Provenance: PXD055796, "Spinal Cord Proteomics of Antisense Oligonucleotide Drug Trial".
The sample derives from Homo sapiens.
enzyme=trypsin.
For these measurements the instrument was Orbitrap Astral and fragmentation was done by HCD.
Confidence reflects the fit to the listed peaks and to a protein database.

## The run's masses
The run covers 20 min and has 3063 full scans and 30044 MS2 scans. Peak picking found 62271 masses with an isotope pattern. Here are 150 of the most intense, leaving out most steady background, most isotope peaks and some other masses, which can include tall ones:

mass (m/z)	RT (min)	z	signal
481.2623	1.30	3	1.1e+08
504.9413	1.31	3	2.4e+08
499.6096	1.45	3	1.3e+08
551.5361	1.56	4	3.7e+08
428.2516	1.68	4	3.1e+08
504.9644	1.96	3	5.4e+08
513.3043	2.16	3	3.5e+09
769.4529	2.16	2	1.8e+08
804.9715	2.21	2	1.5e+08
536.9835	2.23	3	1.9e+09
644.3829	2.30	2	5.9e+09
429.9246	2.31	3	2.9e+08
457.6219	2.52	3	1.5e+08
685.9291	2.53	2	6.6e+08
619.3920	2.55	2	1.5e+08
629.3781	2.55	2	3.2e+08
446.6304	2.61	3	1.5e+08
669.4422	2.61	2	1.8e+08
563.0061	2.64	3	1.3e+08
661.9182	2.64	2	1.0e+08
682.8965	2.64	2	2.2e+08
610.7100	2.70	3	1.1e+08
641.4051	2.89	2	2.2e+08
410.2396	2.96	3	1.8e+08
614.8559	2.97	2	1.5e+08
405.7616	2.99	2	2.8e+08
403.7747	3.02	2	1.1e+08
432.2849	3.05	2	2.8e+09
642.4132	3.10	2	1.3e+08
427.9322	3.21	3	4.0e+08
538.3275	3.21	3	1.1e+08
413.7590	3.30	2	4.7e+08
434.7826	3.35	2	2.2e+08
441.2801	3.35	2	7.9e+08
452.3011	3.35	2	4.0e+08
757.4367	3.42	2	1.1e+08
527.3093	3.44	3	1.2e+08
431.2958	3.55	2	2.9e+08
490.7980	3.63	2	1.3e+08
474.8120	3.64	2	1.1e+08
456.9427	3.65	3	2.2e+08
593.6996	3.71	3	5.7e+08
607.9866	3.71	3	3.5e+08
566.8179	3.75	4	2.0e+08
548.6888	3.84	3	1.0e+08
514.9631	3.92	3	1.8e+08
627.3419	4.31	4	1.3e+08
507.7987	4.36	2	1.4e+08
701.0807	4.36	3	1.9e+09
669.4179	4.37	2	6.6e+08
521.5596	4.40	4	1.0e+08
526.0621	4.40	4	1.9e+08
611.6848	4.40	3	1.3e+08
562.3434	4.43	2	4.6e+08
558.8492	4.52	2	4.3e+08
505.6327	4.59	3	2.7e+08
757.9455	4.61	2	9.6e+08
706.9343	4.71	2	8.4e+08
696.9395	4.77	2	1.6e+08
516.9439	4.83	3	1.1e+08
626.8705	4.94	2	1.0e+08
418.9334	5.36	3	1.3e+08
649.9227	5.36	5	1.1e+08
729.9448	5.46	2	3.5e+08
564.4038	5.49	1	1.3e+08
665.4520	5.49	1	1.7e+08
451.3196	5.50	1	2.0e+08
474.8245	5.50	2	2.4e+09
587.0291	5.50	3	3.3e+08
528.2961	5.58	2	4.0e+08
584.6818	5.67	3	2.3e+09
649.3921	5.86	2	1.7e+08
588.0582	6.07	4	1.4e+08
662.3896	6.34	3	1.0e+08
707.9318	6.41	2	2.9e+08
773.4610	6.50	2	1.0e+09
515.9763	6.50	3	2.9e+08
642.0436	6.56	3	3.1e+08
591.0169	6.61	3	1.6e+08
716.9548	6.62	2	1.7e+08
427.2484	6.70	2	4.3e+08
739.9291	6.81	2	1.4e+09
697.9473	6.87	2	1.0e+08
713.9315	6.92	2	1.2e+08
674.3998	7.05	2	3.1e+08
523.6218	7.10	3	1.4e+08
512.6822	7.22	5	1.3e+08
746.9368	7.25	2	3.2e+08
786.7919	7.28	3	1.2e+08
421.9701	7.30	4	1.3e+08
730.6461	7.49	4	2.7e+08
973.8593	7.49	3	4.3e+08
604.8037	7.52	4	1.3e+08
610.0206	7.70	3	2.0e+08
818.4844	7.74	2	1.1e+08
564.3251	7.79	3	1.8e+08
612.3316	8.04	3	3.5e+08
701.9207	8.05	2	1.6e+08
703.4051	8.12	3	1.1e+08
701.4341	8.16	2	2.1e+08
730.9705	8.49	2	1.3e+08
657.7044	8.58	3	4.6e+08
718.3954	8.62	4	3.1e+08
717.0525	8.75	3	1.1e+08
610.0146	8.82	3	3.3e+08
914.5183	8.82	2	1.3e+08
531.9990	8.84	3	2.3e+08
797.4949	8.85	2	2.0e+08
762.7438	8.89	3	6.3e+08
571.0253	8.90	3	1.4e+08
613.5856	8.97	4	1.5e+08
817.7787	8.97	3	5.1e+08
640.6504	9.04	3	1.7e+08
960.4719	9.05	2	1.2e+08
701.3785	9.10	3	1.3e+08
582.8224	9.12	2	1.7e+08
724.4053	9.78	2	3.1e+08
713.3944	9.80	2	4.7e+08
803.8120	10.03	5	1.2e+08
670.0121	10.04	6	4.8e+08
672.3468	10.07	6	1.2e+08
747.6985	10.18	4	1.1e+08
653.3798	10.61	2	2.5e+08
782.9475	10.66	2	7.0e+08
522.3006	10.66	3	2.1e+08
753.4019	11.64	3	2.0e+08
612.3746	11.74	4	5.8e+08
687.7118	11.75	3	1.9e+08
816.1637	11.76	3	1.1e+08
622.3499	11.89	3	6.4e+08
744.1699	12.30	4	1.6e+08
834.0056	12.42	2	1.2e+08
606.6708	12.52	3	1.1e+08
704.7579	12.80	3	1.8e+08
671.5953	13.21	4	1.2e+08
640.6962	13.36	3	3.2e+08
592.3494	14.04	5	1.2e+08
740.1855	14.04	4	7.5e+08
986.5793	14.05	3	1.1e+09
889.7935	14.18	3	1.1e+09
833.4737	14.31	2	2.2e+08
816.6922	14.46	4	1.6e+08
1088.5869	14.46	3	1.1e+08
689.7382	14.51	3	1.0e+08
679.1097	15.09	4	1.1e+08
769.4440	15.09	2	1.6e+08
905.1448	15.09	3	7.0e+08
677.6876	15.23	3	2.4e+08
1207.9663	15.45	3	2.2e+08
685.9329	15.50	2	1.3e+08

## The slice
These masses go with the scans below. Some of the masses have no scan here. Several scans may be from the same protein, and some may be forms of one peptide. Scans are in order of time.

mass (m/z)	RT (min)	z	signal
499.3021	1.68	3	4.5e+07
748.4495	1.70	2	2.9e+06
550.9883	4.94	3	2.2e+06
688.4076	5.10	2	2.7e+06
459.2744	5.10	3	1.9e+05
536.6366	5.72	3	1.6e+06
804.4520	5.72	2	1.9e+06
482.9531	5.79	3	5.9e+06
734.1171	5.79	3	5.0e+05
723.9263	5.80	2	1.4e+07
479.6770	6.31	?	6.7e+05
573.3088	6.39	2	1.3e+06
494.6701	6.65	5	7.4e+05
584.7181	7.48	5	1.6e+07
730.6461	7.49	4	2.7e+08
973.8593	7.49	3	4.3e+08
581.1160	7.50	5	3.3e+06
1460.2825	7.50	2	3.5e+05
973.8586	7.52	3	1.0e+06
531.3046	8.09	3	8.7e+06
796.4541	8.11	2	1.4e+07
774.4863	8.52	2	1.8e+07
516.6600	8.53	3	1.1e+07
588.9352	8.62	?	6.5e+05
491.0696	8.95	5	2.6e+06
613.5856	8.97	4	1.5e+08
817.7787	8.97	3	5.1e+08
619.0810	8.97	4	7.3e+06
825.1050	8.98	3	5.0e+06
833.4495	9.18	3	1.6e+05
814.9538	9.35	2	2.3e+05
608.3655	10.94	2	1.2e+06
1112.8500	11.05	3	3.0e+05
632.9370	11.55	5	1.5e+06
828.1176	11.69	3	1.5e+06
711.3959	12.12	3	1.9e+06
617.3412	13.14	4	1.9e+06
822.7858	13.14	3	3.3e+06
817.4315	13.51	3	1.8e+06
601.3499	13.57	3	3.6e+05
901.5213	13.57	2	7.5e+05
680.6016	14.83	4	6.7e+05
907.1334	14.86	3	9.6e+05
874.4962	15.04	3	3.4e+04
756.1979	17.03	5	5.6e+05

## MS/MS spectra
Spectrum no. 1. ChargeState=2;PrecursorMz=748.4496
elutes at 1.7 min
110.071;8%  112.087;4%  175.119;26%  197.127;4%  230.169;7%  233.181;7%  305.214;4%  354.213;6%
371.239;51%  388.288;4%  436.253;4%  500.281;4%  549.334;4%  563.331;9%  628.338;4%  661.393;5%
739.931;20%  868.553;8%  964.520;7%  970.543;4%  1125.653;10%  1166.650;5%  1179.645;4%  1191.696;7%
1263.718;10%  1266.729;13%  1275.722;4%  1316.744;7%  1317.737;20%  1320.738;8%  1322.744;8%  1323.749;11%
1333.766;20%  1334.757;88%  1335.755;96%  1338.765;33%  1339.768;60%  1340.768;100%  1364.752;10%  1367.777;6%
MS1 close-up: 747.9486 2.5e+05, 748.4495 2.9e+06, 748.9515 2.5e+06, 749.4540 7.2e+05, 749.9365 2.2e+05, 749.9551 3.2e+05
Marked peaks: {"imm. R-NH3": 112.087, "y1": 175.119, "whole tag": 305.214, "y3-NH3": 354.213, "y3": 371.239, "b1": 436.253, "y4": 500.281, "b4++": 563.331, "y5": 628.338, "b6++": 661.393, "prec-NH3++": 739.931, "b2": 868.553, "b4": 1125.653}
Potential peptides: {"[TMTpro]-MK[TMTpro]QEPVR": 0.99}
Source protein: Rho-related GTP-binding protein RhoC (RHOC, P08134) (or a close relative)

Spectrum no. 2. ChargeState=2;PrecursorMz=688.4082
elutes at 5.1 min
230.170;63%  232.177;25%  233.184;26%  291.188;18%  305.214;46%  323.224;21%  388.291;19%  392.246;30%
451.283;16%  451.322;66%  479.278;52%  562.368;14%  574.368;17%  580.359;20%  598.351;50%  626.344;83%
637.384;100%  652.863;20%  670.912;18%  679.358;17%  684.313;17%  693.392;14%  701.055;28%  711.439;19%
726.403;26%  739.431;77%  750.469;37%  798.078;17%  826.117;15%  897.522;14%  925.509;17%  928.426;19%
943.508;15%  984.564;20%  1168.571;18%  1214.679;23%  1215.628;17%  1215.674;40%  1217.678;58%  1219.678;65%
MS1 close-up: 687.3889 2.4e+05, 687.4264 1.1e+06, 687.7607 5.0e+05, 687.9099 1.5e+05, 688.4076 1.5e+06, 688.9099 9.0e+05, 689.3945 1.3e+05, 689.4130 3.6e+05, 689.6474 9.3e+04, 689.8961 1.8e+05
Marked peaks: {"whole tag": 305.214, "b1": 392.246, "a2": 451.283, "y1": 451.322, "b2": 479.278, "y2": 580.359, "a3": 598.351, "b3": 626.344, "y3": 637.384, "a4": 711.439, "b4": 739.431, "y4": 750.469, "y5": 897.522, "b6": 925.509, "y6": 984.564}
Potential peptides: {"[TMTpro]-SSFLGEK[TMTpro]": 0.99}
Source protein: Complement C4-B (C4B, P0C0L5)

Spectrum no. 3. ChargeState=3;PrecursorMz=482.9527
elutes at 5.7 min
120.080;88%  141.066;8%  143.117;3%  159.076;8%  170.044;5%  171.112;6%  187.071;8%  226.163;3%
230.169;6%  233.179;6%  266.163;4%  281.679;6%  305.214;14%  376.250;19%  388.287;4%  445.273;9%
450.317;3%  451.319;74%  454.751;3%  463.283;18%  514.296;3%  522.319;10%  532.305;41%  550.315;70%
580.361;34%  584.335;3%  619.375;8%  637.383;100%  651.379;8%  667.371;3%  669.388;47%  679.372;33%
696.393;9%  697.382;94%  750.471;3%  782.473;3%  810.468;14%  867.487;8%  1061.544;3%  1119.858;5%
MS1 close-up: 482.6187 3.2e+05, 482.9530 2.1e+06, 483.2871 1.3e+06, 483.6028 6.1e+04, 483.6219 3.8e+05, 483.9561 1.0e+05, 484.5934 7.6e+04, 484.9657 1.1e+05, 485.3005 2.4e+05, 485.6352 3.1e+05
Against scan 2, the neutral mass is about 71.03 Da heavier. The peaks in common include scan 2's y1, y2, y3 and y4. Moved by the same mass: scan 2's b1 to 463.283 (b2 here), b2 to 550.315 (b3 here), b3 to 697.382 (b4 here), b4 to 810.468 (b5 here).
Marked peaks: {"imm. F": 120.080, "internal-LG-CO": 143.117, "internal-GE-CO": 159.076, "internal-LG": 171.112, "internal-GE": 187.071, "y1++": 226.163, "y2-H2O++": 281.679, "whole tag": 305.214, "b1": 376.250, "b2-H2O": 445.273, "y1": 451.319, "b2": 463.283, "a3": 522.319, "b3-H2O": 532.305, "b3": 550.315, "y2": 580.361, "y3-H2O": 619.375, "y3": 637.383, "a4": 669.388, "b4-H2O": 679.372, "b4": 697.382, "y4": 750.471, "a5": 782.473, "b5": 810.468, "b6": 867.487}
Potential peptides: {"[TMTpro]-ASSFLGEK[TMTpro]": 0.99}
Source protein: Complement C4-B (C4B, P0C0L5)

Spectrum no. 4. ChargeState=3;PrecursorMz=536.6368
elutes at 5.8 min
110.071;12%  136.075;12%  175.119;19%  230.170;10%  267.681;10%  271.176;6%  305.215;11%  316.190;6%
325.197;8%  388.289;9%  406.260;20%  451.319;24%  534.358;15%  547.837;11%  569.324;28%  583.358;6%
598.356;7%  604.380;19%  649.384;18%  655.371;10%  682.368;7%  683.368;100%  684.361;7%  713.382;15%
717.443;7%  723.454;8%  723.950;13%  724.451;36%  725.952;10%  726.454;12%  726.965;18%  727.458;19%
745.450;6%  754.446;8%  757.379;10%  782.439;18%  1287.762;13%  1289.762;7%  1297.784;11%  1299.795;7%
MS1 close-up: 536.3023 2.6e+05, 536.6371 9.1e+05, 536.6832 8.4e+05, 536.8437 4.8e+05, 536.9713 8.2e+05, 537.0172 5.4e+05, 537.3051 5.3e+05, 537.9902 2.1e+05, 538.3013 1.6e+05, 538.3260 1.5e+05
Marked peaks: {"imm. Y": 136.075, "whole tag": 305.215, "b1": 406.260, "y1": 451.319, "y2-CH4SO": 534.358, "b2": 569.324, "y2": 598.356, "y3-CH4SO": 649.384, "a3": 655.371, "b3": 683.368, "y3": 713.382, "a4": 754.446, "b4": 782.439}
Potential peptides: {"[TMTpro]-TYNVLDM[Oxidation]K[TMTpro]": 0.99}
Source protein: Complement C4-B (C4B, P0C0L5) (or a close relative)

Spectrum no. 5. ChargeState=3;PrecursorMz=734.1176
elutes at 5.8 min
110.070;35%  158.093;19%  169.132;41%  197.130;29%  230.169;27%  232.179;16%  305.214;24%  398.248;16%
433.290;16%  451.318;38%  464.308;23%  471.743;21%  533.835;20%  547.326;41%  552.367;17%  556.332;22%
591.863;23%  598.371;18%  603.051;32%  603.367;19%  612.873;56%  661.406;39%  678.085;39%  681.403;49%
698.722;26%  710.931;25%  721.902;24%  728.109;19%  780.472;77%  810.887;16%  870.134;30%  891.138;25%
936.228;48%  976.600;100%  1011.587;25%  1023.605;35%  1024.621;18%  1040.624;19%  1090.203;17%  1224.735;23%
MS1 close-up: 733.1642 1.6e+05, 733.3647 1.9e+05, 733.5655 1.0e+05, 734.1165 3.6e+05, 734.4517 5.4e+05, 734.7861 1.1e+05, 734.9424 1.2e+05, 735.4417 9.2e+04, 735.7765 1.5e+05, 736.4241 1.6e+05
Marked peaks: {"whole tag": 305.214, "y1": 451.318, "b5-H2O++": 547.326, "y2": 552.367, "b5++": 556.332, "b6++": 612.873, "b7++": 661.406, "y3": 681.403, "b8++": 710.931, "prec-H2O+++": 728.109, "y4": 780.472, "y6": 976.600, "b4": 1024.621, "b6": 1224.735}
Potential peptides: {"[TMTpro]-K[TMTpro]ATDSLPVVETK[TMTpro]": 0.99}
Source protein: Gap junction gamma-3 protein (GJC3, Q8NFK1)

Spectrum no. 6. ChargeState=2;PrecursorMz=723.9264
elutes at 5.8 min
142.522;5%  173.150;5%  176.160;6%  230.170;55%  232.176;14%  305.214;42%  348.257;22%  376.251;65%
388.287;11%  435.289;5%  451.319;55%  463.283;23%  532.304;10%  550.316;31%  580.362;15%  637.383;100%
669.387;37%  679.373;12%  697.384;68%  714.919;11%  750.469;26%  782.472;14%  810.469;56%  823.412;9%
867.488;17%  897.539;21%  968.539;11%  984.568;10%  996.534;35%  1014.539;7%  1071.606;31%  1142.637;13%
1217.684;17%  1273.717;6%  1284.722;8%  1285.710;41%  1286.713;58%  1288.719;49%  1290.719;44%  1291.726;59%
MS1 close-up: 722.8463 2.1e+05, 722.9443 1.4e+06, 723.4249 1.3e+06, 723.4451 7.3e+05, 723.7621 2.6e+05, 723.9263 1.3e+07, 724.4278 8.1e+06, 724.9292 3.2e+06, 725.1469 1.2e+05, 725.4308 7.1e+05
Same neutral mass as scan 3, in a different charge state and at about the same time. Shared peaks include that scan's b3, b4, b5, b6, y1, y2, y3 and y4.
Marked peaks: {"whole tag": 305.214, "a1": 348.257, "b1": 376.251, "a2": 435.289, "y1": 451.319, "b2": 463.283, "b3-H2O": 532.304, "b3": 550.316, "y2": 580.362, "y3": 637.383, "a4": 669.387, "b4-H2O": 679.373, "b4": 697.384, "prec-H2O++": 714.919, "y4": 750.469, "a5": 782.472, "b5": 810.469, "b6": 867.488, "y5": 897.539, "a7": 968.539, "y6": 984.568, "b7": 996.534, "y7": 1071.606}
Potential peptides: {"[TMTpro]-ASSFLGEK[TMTpro]": 0.99}
Source protein: Complement C4-B (C4B, P0C0L5)

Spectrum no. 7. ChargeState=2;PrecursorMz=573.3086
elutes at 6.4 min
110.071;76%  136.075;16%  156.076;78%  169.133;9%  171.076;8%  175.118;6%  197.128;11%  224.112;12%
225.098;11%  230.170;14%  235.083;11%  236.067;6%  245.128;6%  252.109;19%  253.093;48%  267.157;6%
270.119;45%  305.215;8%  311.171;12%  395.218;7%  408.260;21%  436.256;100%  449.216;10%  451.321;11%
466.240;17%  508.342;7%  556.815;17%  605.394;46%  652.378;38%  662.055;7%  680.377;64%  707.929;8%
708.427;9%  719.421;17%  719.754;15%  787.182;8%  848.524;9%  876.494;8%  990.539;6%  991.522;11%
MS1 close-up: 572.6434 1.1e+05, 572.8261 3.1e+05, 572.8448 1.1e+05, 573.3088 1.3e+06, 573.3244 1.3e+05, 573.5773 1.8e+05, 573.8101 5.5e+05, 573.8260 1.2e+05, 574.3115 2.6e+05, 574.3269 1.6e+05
Marked peaks: {"imm. H": 110.071, "y1": 156.076, "internal-PV-CO": 169.133, "internal-PV": 197.128, "internal-PF": 245.128, "y2-H2O": 252.109, "y2-NH3": 253.093, "y2": 270.119, "whole tag": 305.215, "internal-PVN": 311.171, "a1": 408.260, "b1": 436.256, "y4-NH3": 449.216, "y4": 466.240, "a3": 652.378, "b3": 680.377, "b5": 876.494, "b6": 990.539}
Potential peptides: {"[TMTpro]-MPFPVNH": 0.85}
Source protein: Ubiquitin carboxyl-terminal hydrolase isozyme L1 (UCHL1, P09936)

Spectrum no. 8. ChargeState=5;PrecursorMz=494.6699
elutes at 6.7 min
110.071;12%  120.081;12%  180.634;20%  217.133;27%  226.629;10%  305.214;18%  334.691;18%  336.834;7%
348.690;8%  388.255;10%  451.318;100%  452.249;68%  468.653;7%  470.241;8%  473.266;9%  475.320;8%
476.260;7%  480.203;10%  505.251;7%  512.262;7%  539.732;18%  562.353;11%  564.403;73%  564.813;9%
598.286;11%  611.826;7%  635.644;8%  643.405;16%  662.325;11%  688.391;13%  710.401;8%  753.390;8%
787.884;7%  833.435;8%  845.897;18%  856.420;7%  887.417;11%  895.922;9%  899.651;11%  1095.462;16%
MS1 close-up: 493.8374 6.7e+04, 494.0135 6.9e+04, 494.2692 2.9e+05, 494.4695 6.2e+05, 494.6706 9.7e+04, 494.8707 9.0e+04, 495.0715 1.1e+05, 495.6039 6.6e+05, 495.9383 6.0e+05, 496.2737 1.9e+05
Marked peaks: {"imm. H": 110.071, "imm. F": 120.081, "whole tag": 305.214, "y1": 451.318, "b1": 452.249, "internal-PVNHG": 505.251, "y2": 564.403, "b12++": 787.884, "b14-NH3++": 887.417, "b14++": 895.922}
Potential peptides: {"[TMTpro]-M[Oxidation]PFPVNHGASSEDTLLK[TMTpro] at M+2": 0.80}
Source protein: Ubiquitin carboxyl-terminal hydrolase isozyme L1 (UCHL1, P09936), if the peptide is right

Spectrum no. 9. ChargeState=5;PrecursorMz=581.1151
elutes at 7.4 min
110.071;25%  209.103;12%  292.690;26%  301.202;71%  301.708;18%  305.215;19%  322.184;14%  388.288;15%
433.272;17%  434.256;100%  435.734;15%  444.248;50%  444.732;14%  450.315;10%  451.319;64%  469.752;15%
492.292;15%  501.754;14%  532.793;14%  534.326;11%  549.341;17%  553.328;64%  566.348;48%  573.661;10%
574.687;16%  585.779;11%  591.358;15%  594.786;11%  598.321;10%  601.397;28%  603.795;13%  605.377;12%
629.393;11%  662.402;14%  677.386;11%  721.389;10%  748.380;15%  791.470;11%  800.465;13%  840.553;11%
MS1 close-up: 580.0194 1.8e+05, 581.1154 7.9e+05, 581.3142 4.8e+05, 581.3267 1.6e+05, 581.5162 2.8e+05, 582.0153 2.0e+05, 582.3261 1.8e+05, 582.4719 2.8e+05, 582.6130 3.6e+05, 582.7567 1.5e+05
Marked peaks: {"imm. H": 110.071, "whole tag": 305.215, "internal-IHA": 322.184, "b1": 433.272, "y1": 451.319, "y2": 566.348, "a3": 601.397, "b3": 629.393, "b5": 800.465}
Potential peptides: {"[TMTpro]-QT[Dehydrated]IGNSC[Carbamidomethyl]GTIGLIHAVANNQDK[TMTpro]": 0.20, "[TMTpro]-QTIGNS[Dehydrated]C[Carbamidomethyl]GTIGLIHAVANNQDK[TMTpro]": 0.10}
Source protein: Ubiquitin carboxyl-terminal hydrolase isozyme L1 (UCHL1, P09936), if the peptide is right

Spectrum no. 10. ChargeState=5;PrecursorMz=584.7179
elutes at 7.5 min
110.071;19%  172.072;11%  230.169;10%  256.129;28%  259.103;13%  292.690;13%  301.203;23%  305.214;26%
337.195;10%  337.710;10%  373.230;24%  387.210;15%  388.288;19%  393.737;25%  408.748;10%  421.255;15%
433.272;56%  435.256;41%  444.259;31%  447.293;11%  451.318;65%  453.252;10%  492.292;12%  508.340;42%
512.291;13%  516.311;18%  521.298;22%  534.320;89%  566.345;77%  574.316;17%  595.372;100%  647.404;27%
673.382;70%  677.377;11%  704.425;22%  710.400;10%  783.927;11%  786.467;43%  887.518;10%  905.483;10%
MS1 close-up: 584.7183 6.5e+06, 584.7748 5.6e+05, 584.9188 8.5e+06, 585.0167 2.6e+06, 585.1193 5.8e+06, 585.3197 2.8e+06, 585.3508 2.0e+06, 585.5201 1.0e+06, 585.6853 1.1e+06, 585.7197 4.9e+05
Marked peaks: {"imm. H": 110.071, "internal-GNS": 259.103, "whole tag": 305.214, "internal-GLIH": 421.255, "b1": 433.272, "y1": 451.318, "b2-H2O": 516.311, "b2": 534.320, "y2": 566.345, "b3": 647.404, "y3-NH3": 677.377, "b4": 704.425, "y12-NH3++": 783.927}
Potential peptides: {"[TMTpro]-QTIGNSC[Carbamidomethyl]GTIGLIHAVANNQDK[TMTpro]": 0.90}
Source protein: Ubiquitin carboxyl-terminal hydrolase isozyme L1 (UCHL1, P09936)

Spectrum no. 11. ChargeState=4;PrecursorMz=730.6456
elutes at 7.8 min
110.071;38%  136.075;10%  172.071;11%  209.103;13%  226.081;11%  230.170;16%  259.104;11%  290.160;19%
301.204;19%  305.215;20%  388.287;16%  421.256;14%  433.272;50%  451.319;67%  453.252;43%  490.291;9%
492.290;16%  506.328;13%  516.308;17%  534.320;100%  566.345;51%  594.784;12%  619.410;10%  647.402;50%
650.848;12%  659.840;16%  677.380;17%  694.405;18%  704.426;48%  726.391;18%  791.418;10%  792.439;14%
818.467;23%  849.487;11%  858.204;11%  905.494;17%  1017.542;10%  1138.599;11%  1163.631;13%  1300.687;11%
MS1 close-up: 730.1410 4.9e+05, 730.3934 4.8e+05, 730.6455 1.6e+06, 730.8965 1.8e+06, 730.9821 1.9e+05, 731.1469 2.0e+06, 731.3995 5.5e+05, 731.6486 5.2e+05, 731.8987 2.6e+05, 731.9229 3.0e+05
Same neutral mass as scan 10, at another charge and at about the same time. Recurring here: that scan's b1, b2, b3, b4, y1 and y2.
Marked peaks: {"imm. H": 110.071, "internal-GN": 172.071, "internal-HA": 209.103, "internal-GNS": 259.104, "whole tag": 305.215, "internal-GLIH": 421.256, "b1": 433.272, "y1": 451.319, "a2": 506.328, "b2-H2O": 516.308, "b2": 534.320, "y2": 566.345, "a3": 619.410, "b3": 647.402, "y9++": 650.848, "y3-NH3": 677.380, "y3": 694.405, "b4": 704.426, "prec-NH3++++": 726.391, "y4-NH3": 791.418, "y12++": 792.439, "b5": 818.467, "b6": 905.494, "y8": 1163.631, "y9": 1300.687}
Potential peptides: {"[TMTpro]-QTIGNSC[Carbamidomethyl]GTIGLIHAVANNQDK[TMTpro]": 0.99}
Source protein: Ubiquitin carboxyl-terminal hydrolase isozyme L1 (UCHL1, P09936)

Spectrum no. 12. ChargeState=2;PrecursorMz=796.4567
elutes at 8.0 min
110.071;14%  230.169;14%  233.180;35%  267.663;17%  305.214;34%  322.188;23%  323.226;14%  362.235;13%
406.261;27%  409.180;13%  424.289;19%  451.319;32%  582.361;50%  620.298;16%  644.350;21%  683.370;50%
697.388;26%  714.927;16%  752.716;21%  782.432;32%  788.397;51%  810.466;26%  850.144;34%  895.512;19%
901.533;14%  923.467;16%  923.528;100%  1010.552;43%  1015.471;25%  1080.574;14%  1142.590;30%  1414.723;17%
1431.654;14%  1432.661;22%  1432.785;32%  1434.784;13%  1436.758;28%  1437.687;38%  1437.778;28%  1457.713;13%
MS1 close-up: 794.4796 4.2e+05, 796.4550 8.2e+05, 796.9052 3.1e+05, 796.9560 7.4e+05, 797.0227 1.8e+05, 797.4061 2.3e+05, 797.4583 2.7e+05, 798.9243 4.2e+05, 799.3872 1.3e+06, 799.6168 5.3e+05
Compared with scan 4, this peptide measures about 15.99 Da lighter. The peaks in common include scan 4's b1, b3, b4 and y1. Shifted by that mass: scan 4's y2 to 582.361, y3 to 697.388.
Marked peaks: {"whole tag": 305.214, "b1": 406.261, "y1": 451.319, "y2": 582.361, "b3": 683.370, "y3": 697.388, "b4": 782.432, "y4": 810.466, "b5": 895.512, "b6": 1010.552}
Potential peptides: {"[TMTpro]-TYNVLDMK[TMTpro]": 0.99}
Source protein: Complement C4-B (C4B, P0C0L5) (or a close relative)

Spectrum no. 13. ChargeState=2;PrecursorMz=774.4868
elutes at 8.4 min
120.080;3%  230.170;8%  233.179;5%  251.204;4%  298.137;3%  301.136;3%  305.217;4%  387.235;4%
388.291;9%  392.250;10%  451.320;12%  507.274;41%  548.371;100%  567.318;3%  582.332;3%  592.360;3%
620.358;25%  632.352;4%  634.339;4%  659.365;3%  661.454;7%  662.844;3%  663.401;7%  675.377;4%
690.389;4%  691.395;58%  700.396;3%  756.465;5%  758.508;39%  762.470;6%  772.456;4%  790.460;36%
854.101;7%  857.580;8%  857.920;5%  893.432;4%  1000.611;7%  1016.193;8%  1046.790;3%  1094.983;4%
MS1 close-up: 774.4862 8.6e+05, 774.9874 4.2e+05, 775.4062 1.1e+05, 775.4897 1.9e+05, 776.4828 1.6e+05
Marked peaks: {"whole tag": 305.217, "b1": 392.250, "y1": 451.320, "b2": 507.274, "y2": 548.371, "a3": 592.360, "b3": 620.358, "y3": 661.454, "a4": 663.401, "b4": 691.395, "y4": 758.508, "a5": 762.470, "b5-H2O": 772.456, "b5": 790.460, "y5": 857.580, "b7": 1000.611}
Potential peptides: {"[TMTpro]-SDIAVPIPK[TMTpro]": 0.99}
Source protein: Quinone oxidoreductase (CRYZ, Q08257)

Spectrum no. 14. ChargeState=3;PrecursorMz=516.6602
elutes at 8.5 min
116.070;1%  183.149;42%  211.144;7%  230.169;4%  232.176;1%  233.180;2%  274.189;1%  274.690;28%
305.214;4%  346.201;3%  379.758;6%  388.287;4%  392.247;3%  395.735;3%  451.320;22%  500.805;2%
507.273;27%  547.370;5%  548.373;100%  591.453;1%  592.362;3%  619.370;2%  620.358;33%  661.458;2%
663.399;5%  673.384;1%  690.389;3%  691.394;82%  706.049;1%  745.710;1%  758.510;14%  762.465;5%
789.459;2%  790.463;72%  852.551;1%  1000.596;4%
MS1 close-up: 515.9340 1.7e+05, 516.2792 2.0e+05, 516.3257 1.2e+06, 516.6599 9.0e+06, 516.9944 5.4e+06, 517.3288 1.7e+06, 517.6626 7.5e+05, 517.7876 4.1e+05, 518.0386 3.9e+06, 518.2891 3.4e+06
The same neutral mass as scan 13, at another charge and at about the same time. The peaks in common include that scan's b3, b4, b5, b7, y1, y2, y3 and y4.
Marked peaks: {"internal-PI-CO": 183.149, "internal-PI": 211.144, "y2++": 274.690, "whole tag": 305.214, "y4++": 379.758, "b1": 392.247, "y1": 451.320, "b2": 507.273, "y2": 548.373, "a3": 592.362, "b3": 620.358, "y3": 661.458, "a4": 663.399, "b4-H2O": 673.384, "b4": 691.394, "y4": 758.510, "a5": 762.465, "b5": 790.463, "b7": 1000.596}
Potential peptides: {"[TMTpro]-SDIAVPIPK[TMTpro]": 0.99}
Source protein: Quinone oxidoreductase (CRYZ, Q08257)

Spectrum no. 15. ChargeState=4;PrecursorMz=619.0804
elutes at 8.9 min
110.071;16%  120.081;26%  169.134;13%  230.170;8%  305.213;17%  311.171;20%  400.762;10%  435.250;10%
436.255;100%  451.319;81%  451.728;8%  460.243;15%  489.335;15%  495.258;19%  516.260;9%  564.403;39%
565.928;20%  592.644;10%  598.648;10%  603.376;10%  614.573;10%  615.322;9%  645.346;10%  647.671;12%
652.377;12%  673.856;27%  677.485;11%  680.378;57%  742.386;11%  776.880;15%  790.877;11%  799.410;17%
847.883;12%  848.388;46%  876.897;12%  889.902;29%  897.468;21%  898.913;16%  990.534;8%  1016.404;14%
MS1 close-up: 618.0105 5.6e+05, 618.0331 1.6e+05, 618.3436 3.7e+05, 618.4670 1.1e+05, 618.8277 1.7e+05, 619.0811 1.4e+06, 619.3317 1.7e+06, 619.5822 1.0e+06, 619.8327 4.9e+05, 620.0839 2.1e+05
Against scan 7, the neutral mass is about 1327.69 Da heavier. Recurring here: scan 7's b1, b3 and b6.
Marked peaks: {"imm. H": 110.071, "imm. F": 120.081, "whole tag": 305.213, "internal-PVN": 311.171, "b1": 436.255, "y1": 451.319, "y11+++": 495.258, "y2": 564.403, "y14+++": 598.648, "prec-H2O++++": 614.573, "y9++": 645.346, "y15+++": 647.671, "a3": 652.377, "y10++": 673.856, "y3": 677.485, "b3": 680.378, "y11++": 742.386, "b12++": 790.877, "y12++": 799.410, "b13++": 848.388, "b14-H2O++": 889.902, "y14++": 897.468, "b14++": 898.913, "b6": 990.534}
Potential peptides: {"[TMTpro]-MPFPVNHGASSEDTLLK[TMTpro], carrying a sodium ion in place of a proton (+21.982 Da) at an undetermined site": 0.90}
Source protein: Ubiquitin carboxyl-terminal hydrolase isozyme L1 (UCHL1, P09936)

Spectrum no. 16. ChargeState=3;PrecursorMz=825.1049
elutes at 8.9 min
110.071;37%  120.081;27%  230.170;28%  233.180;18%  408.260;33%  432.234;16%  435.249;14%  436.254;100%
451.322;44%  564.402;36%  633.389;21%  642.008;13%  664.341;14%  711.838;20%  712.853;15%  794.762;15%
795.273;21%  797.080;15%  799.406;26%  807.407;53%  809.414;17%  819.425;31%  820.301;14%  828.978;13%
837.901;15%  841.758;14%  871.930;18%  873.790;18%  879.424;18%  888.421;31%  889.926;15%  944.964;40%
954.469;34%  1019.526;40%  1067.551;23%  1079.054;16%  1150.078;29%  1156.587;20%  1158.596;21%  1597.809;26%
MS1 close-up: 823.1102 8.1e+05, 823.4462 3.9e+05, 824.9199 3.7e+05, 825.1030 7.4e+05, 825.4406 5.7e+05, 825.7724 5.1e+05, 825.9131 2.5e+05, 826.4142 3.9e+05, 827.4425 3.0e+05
Marked peaks: {"imm. H": 110.071, "imm. F": 120.081, "a1": 408.260, "b1": 436.254, "y1": 451.322, "y2": 564.402, "y12++": 799.406, "prec-NH3+++": 819.425, "y16++": 1019.526, "y12": 1597.809}
Potential peptides: {"[TMTpro]-MPFPVNHGASSEDTLLK[TMTpro] with a sodium ion in place of a proton (+21.982 Da) (unlocalised)": 0.35}
Source protein: Ubiquitin carboxyl-terminal hydrolase isozyme L1 (UCHL1, P09936), if the peptide is right

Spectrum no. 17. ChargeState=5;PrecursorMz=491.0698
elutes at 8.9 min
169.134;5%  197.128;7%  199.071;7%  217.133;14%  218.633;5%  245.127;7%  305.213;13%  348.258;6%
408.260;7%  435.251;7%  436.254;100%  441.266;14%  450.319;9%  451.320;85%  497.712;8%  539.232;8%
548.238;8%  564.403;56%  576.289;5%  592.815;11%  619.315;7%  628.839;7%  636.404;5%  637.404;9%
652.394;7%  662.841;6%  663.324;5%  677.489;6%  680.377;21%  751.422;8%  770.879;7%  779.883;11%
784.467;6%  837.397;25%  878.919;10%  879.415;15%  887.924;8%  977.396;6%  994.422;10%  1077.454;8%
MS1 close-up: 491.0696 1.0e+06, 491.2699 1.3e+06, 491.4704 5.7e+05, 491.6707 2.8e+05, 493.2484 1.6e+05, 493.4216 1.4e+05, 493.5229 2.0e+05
Relative to scan 15, this peptide measures about 21.98 Da lighter. Shared peaks include that scan's b1, b3, y1, y2 and y3. Moved by the same mass, divided by the ion's charge: scan 15's b12++ to 779.883, b13++ to 837.397, b14++ to 887.924.
Marked peaks: {"internal-PV-CO": 169.134, "internal-PV": 197.128, "internal-PF-CO": 217.133, "internal-PF": 245.127, "whole tag": 305.213, "a1": 408.260, "b1": 436.254, "y1": 451.320, "y2": 564.403, "internal-PVNHGA": 576.289, "b8++": 592.815, "b10-H2O++": 662.841, "y3": 677.489, "b3": 680.377, "b12-H2O++": 770.879, "b12++": 779.883, "b13++": 837.397, "b14-H2O++": 878.919, "b14-NH3++": 879.415, "b14++": 887.924}
Potential peptides: {"[TMTpro]-MPFPVNHGASSEDTLLK[TMTpro]": 0.99}
Source protein: Ubiquitin carboxyl-terminal hydrolase isozyme L1 (UCHL1, P09936)

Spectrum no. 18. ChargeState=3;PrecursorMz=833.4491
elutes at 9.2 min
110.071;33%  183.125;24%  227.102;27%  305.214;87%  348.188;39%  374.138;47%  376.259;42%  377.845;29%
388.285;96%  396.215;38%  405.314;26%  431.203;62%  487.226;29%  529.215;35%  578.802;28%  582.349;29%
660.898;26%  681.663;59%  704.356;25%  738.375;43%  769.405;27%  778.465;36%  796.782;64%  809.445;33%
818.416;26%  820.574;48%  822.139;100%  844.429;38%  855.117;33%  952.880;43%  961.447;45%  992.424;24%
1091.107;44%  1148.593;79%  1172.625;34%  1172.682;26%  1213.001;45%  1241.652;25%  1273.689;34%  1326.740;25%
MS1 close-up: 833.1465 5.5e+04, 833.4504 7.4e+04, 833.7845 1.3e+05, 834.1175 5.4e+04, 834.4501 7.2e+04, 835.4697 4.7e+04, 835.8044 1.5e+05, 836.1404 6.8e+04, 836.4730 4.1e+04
Marked peaks: {"whole tag": 305.214, "b3": 431.203, "y11++": 818.416, "y13++": 1091.107, "y7-NH3": 1148.593}
Potential peptides: {"[Acetyl]-M[Oxidation]QLK[TMTpro]PMEINPEM[Oxidation]LNK[TMTpro]": 0.50, "[Acetyl]-M[Oxidation]QLK[TMTpro]PM[Oxidation]EINPEMLNK[TMTpro]": 0.10}
Source protein: Ubiquitin carboxyl-terminal hydrolase isozyme L1 (UCHL1, P09936), if the peptide is right

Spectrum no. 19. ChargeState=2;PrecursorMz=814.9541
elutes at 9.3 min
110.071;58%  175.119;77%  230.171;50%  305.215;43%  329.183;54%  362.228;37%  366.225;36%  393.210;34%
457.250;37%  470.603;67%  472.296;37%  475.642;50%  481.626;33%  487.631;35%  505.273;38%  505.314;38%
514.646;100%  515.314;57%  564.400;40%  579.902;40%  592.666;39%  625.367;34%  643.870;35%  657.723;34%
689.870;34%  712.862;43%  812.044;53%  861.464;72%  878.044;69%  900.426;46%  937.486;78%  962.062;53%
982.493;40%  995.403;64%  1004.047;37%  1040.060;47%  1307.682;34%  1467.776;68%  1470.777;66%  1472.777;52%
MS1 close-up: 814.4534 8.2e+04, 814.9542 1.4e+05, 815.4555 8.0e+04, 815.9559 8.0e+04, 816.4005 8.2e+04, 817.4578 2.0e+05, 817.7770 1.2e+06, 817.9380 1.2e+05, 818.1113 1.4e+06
Marked peaks: {"y1": 175.119, "whole tag": 305.215, "b6-H2O": 982.493}
Potential peptides: {"[TMTpro]-MTFTSQLIVER": 0.60}
Source protein: Synaptobrevin homolog YKT6 (YKT6, O15498), if the peptide is right

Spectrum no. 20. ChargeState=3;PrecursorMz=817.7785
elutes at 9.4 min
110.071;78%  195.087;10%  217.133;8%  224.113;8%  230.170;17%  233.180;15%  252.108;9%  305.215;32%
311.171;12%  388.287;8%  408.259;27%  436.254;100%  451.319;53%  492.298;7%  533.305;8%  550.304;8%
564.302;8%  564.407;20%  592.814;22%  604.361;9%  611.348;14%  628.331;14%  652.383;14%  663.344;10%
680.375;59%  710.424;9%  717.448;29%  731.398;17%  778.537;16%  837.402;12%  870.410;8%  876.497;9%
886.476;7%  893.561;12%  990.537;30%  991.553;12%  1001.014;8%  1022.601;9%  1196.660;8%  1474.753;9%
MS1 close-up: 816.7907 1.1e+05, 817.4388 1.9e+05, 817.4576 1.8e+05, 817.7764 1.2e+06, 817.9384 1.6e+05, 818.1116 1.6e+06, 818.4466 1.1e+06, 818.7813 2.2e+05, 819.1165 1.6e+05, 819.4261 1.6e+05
The same neutral mass as scan 17, at another charge and at about the same time. Recurring here: scan 17's b1, b3, b8++, b13++, y1 and y2.
Marked peaks: {"imm. H": 110.071, "internal-HG": 195.087, "internal-NH-CO": 224.113, "internal-NH": 252.108, "whole tag": 305.215, "internal-PVN": 311.171, "a1": 408.259, "b1": 436.254, "y1": 451.319, "b2": 533.305, "b7++": 564.302, "y2": 564.407, "b8++": 592.814, "b9++": 628.331, "a3": 652.383, "b10-NH3++": 663.344, "b3": 680.375, "y11++": 731.398, "y4": 778.537, "b13++": 837.402, "b5": 876.497, "y14++": 886.476, "y5": 893.561, "b6": 990.537, "b16++": 1001.014, "y6": 1022.601, "y8": 1196.660}
Potential peptides: {"[TMTpro]-MPFPVNHGASSEDTLLK[TMTpro]": 0.99}
Source protein: Ubiquitin carboxyl-terminal hydrolase isozyme L1 (UCHL1, P09936)

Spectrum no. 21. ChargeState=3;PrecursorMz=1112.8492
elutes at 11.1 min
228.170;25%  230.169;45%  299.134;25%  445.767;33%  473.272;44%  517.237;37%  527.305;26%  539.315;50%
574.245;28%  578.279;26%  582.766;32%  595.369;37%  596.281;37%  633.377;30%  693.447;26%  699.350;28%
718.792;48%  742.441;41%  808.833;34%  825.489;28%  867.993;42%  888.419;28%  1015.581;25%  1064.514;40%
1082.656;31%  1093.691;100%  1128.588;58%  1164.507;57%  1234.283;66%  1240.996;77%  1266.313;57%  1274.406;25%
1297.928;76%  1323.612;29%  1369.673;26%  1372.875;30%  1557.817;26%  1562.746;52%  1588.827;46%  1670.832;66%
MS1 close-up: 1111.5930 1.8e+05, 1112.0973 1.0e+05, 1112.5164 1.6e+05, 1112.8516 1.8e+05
Marked peaks: {"b2": 539.315, "y3": 595.369, "b3": 699.350, "y4": 742.441, "y7": 1082.656, "b7": 1164.507}
Potential peptides: {"[TMTpro]-AYC[Carbamidomethyl]YNGMC[Carbamidomethyl]QYYDAQC[Carbamidomethyl]QVIFGSK[TMTpro] at M+2": 0.85}
Source protein: Disintegrin and metalloproteinase domain-containing protein 9 (ADAM9, Q13443)

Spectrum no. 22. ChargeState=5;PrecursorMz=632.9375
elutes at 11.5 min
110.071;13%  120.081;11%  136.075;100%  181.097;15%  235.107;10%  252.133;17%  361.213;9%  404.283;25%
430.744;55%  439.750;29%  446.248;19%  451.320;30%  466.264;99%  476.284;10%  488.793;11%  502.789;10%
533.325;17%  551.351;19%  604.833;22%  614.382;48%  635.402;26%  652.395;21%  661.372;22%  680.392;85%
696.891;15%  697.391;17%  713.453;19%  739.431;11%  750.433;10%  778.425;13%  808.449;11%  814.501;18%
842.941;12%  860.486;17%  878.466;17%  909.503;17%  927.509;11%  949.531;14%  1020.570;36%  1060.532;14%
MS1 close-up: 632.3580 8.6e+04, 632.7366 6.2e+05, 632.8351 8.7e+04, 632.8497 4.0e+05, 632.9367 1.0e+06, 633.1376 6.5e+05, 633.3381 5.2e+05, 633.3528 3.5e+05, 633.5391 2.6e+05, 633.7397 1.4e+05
Marked peaks: {"imm. H": 110.071, "imm. F": 120.081, "imm. Y": 136.075, "internal-YA": 235.107, "b1": 404.283, "y1": 451.320, "y5++": 476.284, "b2": 551.351, "y8++": 604.833, "y2": 614.382, "b3": 652.395, "y9++": 661.372, "y10++": 696.891, "y10++ M+1": 697.391, "y3": 713.453, "b4": 739.431, "y11++": 778.425, "b5-H2O": 808.449, "y4": 814.501, "y12++": 842.941, "y13++": 878.466, "b6-H2O": 909.503, "b6": 927.509, "y17++": 1060.532}
Potential peptides: {"[TMTpro]-VFTSSTISGGYAEYALAADHTVYK[TMTpro] at M+1": 0.99}
Source protein: Quinone oxidoreductase (CRYZ, Q08257)

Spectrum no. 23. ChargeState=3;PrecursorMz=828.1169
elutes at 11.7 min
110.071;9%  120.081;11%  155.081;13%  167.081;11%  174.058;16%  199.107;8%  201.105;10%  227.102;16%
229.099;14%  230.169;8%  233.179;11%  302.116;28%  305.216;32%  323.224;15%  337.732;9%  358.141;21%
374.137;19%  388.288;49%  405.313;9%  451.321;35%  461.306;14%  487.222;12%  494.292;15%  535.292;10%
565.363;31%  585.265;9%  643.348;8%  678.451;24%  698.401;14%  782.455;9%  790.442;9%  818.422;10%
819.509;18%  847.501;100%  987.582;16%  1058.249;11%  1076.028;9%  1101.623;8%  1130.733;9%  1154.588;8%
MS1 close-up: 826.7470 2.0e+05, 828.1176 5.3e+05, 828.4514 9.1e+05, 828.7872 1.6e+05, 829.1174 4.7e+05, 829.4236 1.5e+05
Marked peaks: {"b1": 174.058, "b2": 302.116, "whole tag": 305.216, "internal-PME": 358.141, "internal-PEM[Oxidation]": 374.137, "y1": 451.321, "internal-PEM[Oxidation]L": 487.222, "y2": 565.363, "y3": 678.451, "internal-K[TMTpro]PME": 790.442, "y11++": 818.422, "a4": 819.509, "b4": 847.501, "y6-CH4SO": 987.582, "y7-CH4SO": 1101.623}
Potential peptides: {"[Acetyl]-MQLK[TMTpro]PMEINPEM[Oxidation]LNK[TMTpro]": 0.50, "[Acetyl]-MQLK[TMTpro]PM[Oxidation]EINPEMLNK[TMTpro]": 0.40}
Source protein: Ubiquitin carboxyl-terminal hydrolase isozyme L1 (UCHL1, P09936)

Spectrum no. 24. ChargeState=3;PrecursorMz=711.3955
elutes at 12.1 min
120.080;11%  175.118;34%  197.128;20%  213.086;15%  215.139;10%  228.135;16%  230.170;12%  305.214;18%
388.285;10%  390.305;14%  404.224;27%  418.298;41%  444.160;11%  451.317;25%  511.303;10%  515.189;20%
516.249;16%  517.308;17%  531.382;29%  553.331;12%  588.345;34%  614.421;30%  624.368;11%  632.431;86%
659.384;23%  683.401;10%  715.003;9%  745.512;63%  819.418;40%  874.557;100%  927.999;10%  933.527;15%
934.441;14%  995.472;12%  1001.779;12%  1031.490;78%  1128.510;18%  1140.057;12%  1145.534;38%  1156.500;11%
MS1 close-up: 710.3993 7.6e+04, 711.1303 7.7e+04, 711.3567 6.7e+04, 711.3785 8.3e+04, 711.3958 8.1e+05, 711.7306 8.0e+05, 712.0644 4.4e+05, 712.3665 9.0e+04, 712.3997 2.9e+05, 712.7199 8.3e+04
Marked peaks: {"y1": 175.118, "internal-IT-H2O": 197.128, "internal-PD": 213.086, "internal-IT": 215.139, "internal-IN": 228.135, "whole tag": 305.214, "a1": 390.305, "y3": 404.224, "b1": 418.298, "internal-PDC[Carbamidomethyl]AA": 515.189, "y9++": 516.249, "y4": 517.308, "b2": 531.382, "y5": 588.345, "b3-H2O": 614.421, "b3": 632.431, "y6": 659.384, "b4": 745.512, "y7": 819.418, "b5": 874.557, "y8": 934.441, "y9": 1031.490, "y10-NH3": 1128.510, "y10": 1145.534}
Potential peptides: {"[TMTpro]-LITIEINPDC[Carbamidomethyl]AAITQR": 0.99}
Source protein: Catechol O-methyltransferase (COMT, P21964)

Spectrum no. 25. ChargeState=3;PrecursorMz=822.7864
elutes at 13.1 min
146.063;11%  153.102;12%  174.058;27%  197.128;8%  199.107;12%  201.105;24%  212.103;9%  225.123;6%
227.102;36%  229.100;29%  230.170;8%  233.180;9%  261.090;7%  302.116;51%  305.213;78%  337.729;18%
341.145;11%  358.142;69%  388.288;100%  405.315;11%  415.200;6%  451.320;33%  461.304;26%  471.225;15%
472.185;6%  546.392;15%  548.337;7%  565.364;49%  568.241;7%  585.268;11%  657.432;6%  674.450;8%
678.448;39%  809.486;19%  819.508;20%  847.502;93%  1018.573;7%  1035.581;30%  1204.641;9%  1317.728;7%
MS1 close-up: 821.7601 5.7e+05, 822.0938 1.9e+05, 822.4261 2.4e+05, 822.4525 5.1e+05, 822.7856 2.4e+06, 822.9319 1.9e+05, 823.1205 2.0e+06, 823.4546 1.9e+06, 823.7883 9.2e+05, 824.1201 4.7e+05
Marked peaks: {"a1": 146.063, "b1": 174.058, "internal-PE-CO": 199.107, "internal-PM-CO": 201.105, "internal-NP": 212.103, "internal-PE": 227.102, "internal-PM": 229.100, "internal-ME": 261.090, "b2": 302.116, "whole tag": 305.213, "internal-NPE": 341.145, "internal-PME": 358.142, "b3": 415.200, "y1": 451.320, "internal-PMEI": 471.225, "internal-NPEM": 472.185, "internal-LK[TMTpro]": 546.392, "y2-NH3": 548.337, "y2": 565.364, "internal-PMEIN": 585.268, "internal-QLK[TMTpro]": 674.450, "y3": 678.448, "y4": 809.486, "a4": 819.508, "b4": 847.502, "y6": 1035.581, "b7": 1204.641, "b8": 1317.728}
Potential peptides: {"[Acetyl]-MQLK[TMTpro]PMEINPEMLNK[TMTpro]": 0.99}
Source protein: Ubiquitin carboxyl-terminal hydrolase isozyme L1 (UCHL1, P09936)

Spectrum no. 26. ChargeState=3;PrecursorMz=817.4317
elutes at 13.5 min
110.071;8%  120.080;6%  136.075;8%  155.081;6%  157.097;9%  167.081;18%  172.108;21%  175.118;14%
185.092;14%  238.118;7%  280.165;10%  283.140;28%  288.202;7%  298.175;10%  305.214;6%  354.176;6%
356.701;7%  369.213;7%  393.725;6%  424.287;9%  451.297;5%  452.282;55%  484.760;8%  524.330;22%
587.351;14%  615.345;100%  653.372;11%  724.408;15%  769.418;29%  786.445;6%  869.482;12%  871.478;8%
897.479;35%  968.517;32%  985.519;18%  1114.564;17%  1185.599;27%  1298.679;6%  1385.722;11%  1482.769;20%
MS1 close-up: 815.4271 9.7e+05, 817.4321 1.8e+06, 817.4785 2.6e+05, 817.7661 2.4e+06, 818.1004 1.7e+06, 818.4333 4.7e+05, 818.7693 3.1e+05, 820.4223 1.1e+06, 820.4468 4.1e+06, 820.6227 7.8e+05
Marked peaks: {"imm. H": 110.071, "imm. F": 120.080, "imm. Y": 136.075, "internal-PG": 155.081, "internal-PS-CO": 157.097, "internal-PS-H2O": 167.081, "y1": 175.118, "internal-PS": 185.092, "internal-PSL-H2O": 280.165, "internal-PGQ": 283.140, "y2": 288.202, "internal-PSL": 298.175, "whole tag": 305.214, "internal-PGQA": 354.176, "internal-APSL": 369.213, "a1": 424.287, "b1": 452.282, "y4": 524.330, "a2": 587.351, "b2": 615.345, "y5": 653.372, "y6": 724.408, "b4": 769.418, "a5": 869.482, "y7": 871.478, "b5": 897.479, "b6": 968.517, "y8": 985.519, "y9": 1114.564, "y10": 1185.599, "y11": 1298.679, "y12": 1385.722, "y13": 1482.769}
Potential peptides: {"[TMTpro]-FYPGQAPSLAENFAEHVLR": 0.99}
Source protein: Mitochondrial chaperone BCS1 (BCS1L, Q9Y276)

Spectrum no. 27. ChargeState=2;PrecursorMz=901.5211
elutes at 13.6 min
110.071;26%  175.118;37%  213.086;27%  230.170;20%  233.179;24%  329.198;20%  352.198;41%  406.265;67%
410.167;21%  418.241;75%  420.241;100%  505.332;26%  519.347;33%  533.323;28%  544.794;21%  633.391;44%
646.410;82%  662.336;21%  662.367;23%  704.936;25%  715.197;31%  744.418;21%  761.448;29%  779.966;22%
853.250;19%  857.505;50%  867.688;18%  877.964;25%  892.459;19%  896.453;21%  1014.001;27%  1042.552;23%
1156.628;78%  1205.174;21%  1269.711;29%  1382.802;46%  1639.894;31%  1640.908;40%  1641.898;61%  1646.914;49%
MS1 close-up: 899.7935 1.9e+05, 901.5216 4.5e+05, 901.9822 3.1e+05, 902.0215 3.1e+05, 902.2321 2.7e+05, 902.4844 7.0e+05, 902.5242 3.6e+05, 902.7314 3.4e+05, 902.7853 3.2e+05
Marked peaks: {"y1": 175.118, "y4": 418.241, "b1": 420.241, "a2": 505.332, "b2": 533.323, "b3": 646.410, "b5": 857.505, "y10-NH3": 1042.552, "y11": 1156.628, "y12": 1269.711, "y13": 1382.802}
Potential peptides: {"[TMTpro]-DILPNLVSLDVSGR": 0.90}
Source protein: Protein zyg-11 homolog B (ZYG11B, Q9C0D3)

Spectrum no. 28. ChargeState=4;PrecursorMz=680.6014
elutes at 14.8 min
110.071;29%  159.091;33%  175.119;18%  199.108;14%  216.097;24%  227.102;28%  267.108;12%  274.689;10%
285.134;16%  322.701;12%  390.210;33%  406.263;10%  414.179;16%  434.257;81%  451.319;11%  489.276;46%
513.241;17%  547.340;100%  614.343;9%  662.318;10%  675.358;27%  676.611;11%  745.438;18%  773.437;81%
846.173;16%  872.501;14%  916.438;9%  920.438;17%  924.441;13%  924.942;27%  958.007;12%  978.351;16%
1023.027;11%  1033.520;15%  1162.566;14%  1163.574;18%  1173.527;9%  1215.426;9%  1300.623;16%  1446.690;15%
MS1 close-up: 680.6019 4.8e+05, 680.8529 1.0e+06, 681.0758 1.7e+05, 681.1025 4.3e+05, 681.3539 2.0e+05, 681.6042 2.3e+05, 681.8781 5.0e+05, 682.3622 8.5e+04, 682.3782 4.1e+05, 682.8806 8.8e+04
Marked peaks: {"imm. H": 110.071, "imm. W": 159.091, "y1": 175.119, "internal-PE-CO": 199.108, "internal-TN": 216.097, "internal-PE": 227.102, "internal-HE": 267.108, "internal-FH": 285.134, "y3": 390.210, "a1": 406.263, "internal-FHE": 414.179, "b1": 434.257, "y4": 489.276, "internal-VFHE": 513.241, "b2": 547.340, "y5": 675.358, "a4": 745.438, "b4": 773.437, "b5": 872.501, "y7": 920.438, "y15++": 924.441, "y15++ M+1": 924.942, "b15++": 1023.027, "y8": 1033.520, "y9": 1162.566, "y9 M+1": 1163.574, "y11": 1446.690}
Potential peptides: {"[TMTpro]-ELPEVTNSVFHEINMWVSQR": 0.99}
Source protein: Monoglyceride lipase (MGLL, Q99685)

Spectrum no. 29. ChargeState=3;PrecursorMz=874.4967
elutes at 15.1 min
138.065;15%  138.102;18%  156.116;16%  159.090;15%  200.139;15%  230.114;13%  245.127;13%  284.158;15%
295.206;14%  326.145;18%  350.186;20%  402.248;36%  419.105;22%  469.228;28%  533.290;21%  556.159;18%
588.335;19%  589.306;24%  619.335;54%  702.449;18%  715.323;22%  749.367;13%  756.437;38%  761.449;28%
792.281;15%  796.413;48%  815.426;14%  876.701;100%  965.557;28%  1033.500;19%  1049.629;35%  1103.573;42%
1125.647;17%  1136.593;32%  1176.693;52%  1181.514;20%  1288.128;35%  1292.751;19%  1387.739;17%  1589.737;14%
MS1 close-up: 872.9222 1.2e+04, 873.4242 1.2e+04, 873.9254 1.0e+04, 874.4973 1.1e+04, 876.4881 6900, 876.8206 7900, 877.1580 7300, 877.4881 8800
Marked peaks: no assignments
Potential peptides: unknown

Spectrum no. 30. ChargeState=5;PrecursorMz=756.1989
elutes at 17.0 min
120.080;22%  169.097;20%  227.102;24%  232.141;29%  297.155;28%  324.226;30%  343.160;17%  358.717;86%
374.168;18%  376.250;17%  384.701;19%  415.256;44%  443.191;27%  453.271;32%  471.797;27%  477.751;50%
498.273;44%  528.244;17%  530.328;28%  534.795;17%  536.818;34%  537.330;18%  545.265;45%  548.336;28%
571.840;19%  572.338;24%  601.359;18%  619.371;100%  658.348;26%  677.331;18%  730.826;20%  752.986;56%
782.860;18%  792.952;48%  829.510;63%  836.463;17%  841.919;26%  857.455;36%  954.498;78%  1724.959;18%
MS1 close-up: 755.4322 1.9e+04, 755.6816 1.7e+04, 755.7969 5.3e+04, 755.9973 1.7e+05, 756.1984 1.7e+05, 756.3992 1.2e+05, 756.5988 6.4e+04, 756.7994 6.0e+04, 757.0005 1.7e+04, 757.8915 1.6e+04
Marked peaks: no assignments
Potential peptides: none found

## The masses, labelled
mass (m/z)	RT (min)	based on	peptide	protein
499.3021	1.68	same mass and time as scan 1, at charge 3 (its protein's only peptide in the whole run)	[TMTpro]-MK[TMTpro]QEPVR	RHOC (or a close relative) (rests on one peptide)
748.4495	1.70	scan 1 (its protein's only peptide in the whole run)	[TMTpro]-MK[TMTpro]QEPVR	RHOC (or a close relative) (rests on one peptide)
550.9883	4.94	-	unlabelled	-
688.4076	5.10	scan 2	[TMTpro]-SSFLGEK[TMTpro]	C4B
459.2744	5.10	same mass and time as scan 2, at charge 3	[TMTpro]-SSFLGEK[TMTpro]	C4B
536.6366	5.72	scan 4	[TMTpro]-TYNVLDM[Oxidation]K[TMTpro]	C4B (or a close relative)
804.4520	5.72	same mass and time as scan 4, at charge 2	[TMTpro]-TYNVLDM[Oxidation]K[TMTpro]	C4B (or a close relative)
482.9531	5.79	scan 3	[TMTpro]-ASSFLGEK[TMTpro]	C4B
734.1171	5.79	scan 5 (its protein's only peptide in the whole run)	[TMTpro]-K[TMTpro]ATDSLPVVETK[TMTpro]	GJC3 (rests on one peptide)
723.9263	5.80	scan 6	[TMTpro]-ASSFLGEK[TMTpro]	C4B
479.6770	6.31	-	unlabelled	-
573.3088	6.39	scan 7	[TMTpro]-MPFPVNH	UCHL1
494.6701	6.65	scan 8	[TMTpro]-M[Oxidation]PFPVNHGASSEDTLLK[TMTpro] at M+2 (uncertain)	UCHL1, if the peptide is right
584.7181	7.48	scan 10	[TMTpro]-QTIGNSC[Carbamidomethyl]GTIGLIHAVANNQDK[TMTpro]	UCHL1
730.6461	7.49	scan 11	[TMTpro]-QTIGNSC[Carbamidomethyl]GTIGLIHAVANNQDK[TMTpro]	UCHL1
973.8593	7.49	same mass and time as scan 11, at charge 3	[TMTpro]-QTIGNSC[Carbamidomethyl]GTIGLIHAVANNQDK[TMTpro]	UCHL1
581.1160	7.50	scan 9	[TMTpro]-QT[Dehydrated]IGNSC[Carbamidomethyl]GTIGLIHAVANNQDK[TMTpro] (only a guess)	UCHL1, if the peptide is right
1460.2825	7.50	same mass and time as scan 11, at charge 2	[TMTpro]-QTIGNSC[Carbamidomethyl]GTIGLIHAVANNQDK[TMTpro]	UCHL1
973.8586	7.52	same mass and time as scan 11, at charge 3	[TMTpro]-QTIGNSC[Carbamidomethyl]GTIGLIHAVANNQDK[TMTpro]	UCHL1
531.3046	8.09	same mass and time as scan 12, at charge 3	[TMTpro]-TYNVLDMK[TMTpro]	C4B (or a close relative)
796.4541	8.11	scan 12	[TMTpro]-TYNVLDMK[TMTpro]	C4B (or a close relative)
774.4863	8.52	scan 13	[TMTpro]-SDIAVPIPK[TMTpro]	CRYZ
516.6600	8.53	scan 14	[TMTpro]-SDIAVPIPK[TMTpro]	CRYZ
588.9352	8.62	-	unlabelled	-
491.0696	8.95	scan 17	[TMTpro]-MPFPVNHGASSEDTLLK[TMTpro]	UCHL1
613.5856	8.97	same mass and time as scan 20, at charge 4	[TMTpro]-MPFPVNHGASSEDTLLK[TMTpro]	UCHL1
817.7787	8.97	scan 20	[TMTpro]-MPFPVNHGASSEDTLLK[TMTpro]	UCHL1
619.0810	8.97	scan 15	[TMTpro]-MPFPVNHGASSEDTLLK[TMTpro] + a sodium ion in place of a proton (+21.982 Da) (site open)	UCHL1
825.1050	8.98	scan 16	[TMTpro]-MPFPVNHGASSEDTLLK[TMTpro], carrying a sodium ion in place of a proton (+21.982 Da) at an undetermined site (only a guess)	UCHL1, if the peptide is right
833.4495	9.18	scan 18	[Acetyl]-M[Oxidation]QLK[TMTpro]PMEINPEM[Oxidation]LNK[TMTpro] (only a guess)	UCHL1, if the peptide is right
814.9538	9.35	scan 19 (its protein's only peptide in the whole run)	[TMTpro]-MTFTSQLIVER (uncertain)	YKT6, if the peptide is right (rests on one peptide)
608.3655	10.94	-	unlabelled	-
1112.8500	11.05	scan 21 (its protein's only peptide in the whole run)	[TMTpro]-AYC[Carbamidomethyl]YNGMC[Carbamidomethyl]QYYDAQC[Carbamidomethyl]QVIFGSK[TMTpro] at M+2	ADAM9 (rests on one peptide)
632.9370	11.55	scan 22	[TMTpro]-VFTSSTISGGYAEYALAADHTVYK[TMTpro] at M+1	CRYZ
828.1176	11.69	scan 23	[Acetyl]-MQLK[TMTpro]PMEINPEM[Oxidation]LNK[TMTpro] (site uncertain)	UCHL1
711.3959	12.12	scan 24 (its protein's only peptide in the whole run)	[TMTpro]-LITIEINPDC[Carbamidomethyl]AAITQR	COMT (rests on one peptide)
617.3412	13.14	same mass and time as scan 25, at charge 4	[Acetyl]-MQLK[TMTpro]PMEINPEMLNK[TMTpro]	UCHL1
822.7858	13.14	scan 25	[Acetyl]-MQLK[TMTpro]PMEINPEMLNK[TMTpro]	UCHL1
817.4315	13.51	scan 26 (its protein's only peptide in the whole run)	[TMTpro]-FYPGQAPSLAENFAEHVLR	BCS1L (rests on one peptide)
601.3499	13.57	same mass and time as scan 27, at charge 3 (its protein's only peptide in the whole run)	[TMTpro]-DILPNLVSLDVSGR	ZYG11B (rests on one peptide)
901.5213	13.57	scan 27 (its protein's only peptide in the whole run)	[TMTpro]-DILPNLVSLDVSGR	ZYG11B (rests on one peptide)
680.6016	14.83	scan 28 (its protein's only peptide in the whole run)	[TMTpro]-ELPEVTNSVFHEINMWVSQR	MGLL (rests on one peptide)
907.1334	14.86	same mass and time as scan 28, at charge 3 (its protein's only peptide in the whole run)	[TMTpro]-ELPEVTNSVFHEINMWVSQR	MGLL (rests on one peptide)
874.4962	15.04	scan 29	unlabelled	-
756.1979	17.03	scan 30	unlabelled	-

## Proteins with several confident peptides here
- Scans 2, 3, 4, 6 and 12: 3 peptides of Complement C4-B (C4B, P0C0L5). These scans cover residues 1175-1182 and 1383-1390 of its 1744 residues. 1 of the peptides could also come from a close relative.
- Scans 7, 10, 11, 15, 17, 20, 23 and 25: 4 peptides of Ubiquitin carboxyl-terminal hydrolase isozyme L1 (UCHL1, P09936). These scans cover residues 1-15, 84-105 and 179-195 of its 223 residues. Scans 8, 9, 16 and 18 may belong here too.
- Scans 13, 14 and 22: 2 peptides of Quinone oxidoreductase (CRYZ, Q08257). These scans cover residues 26-34 and 93-116 of its 329 residues.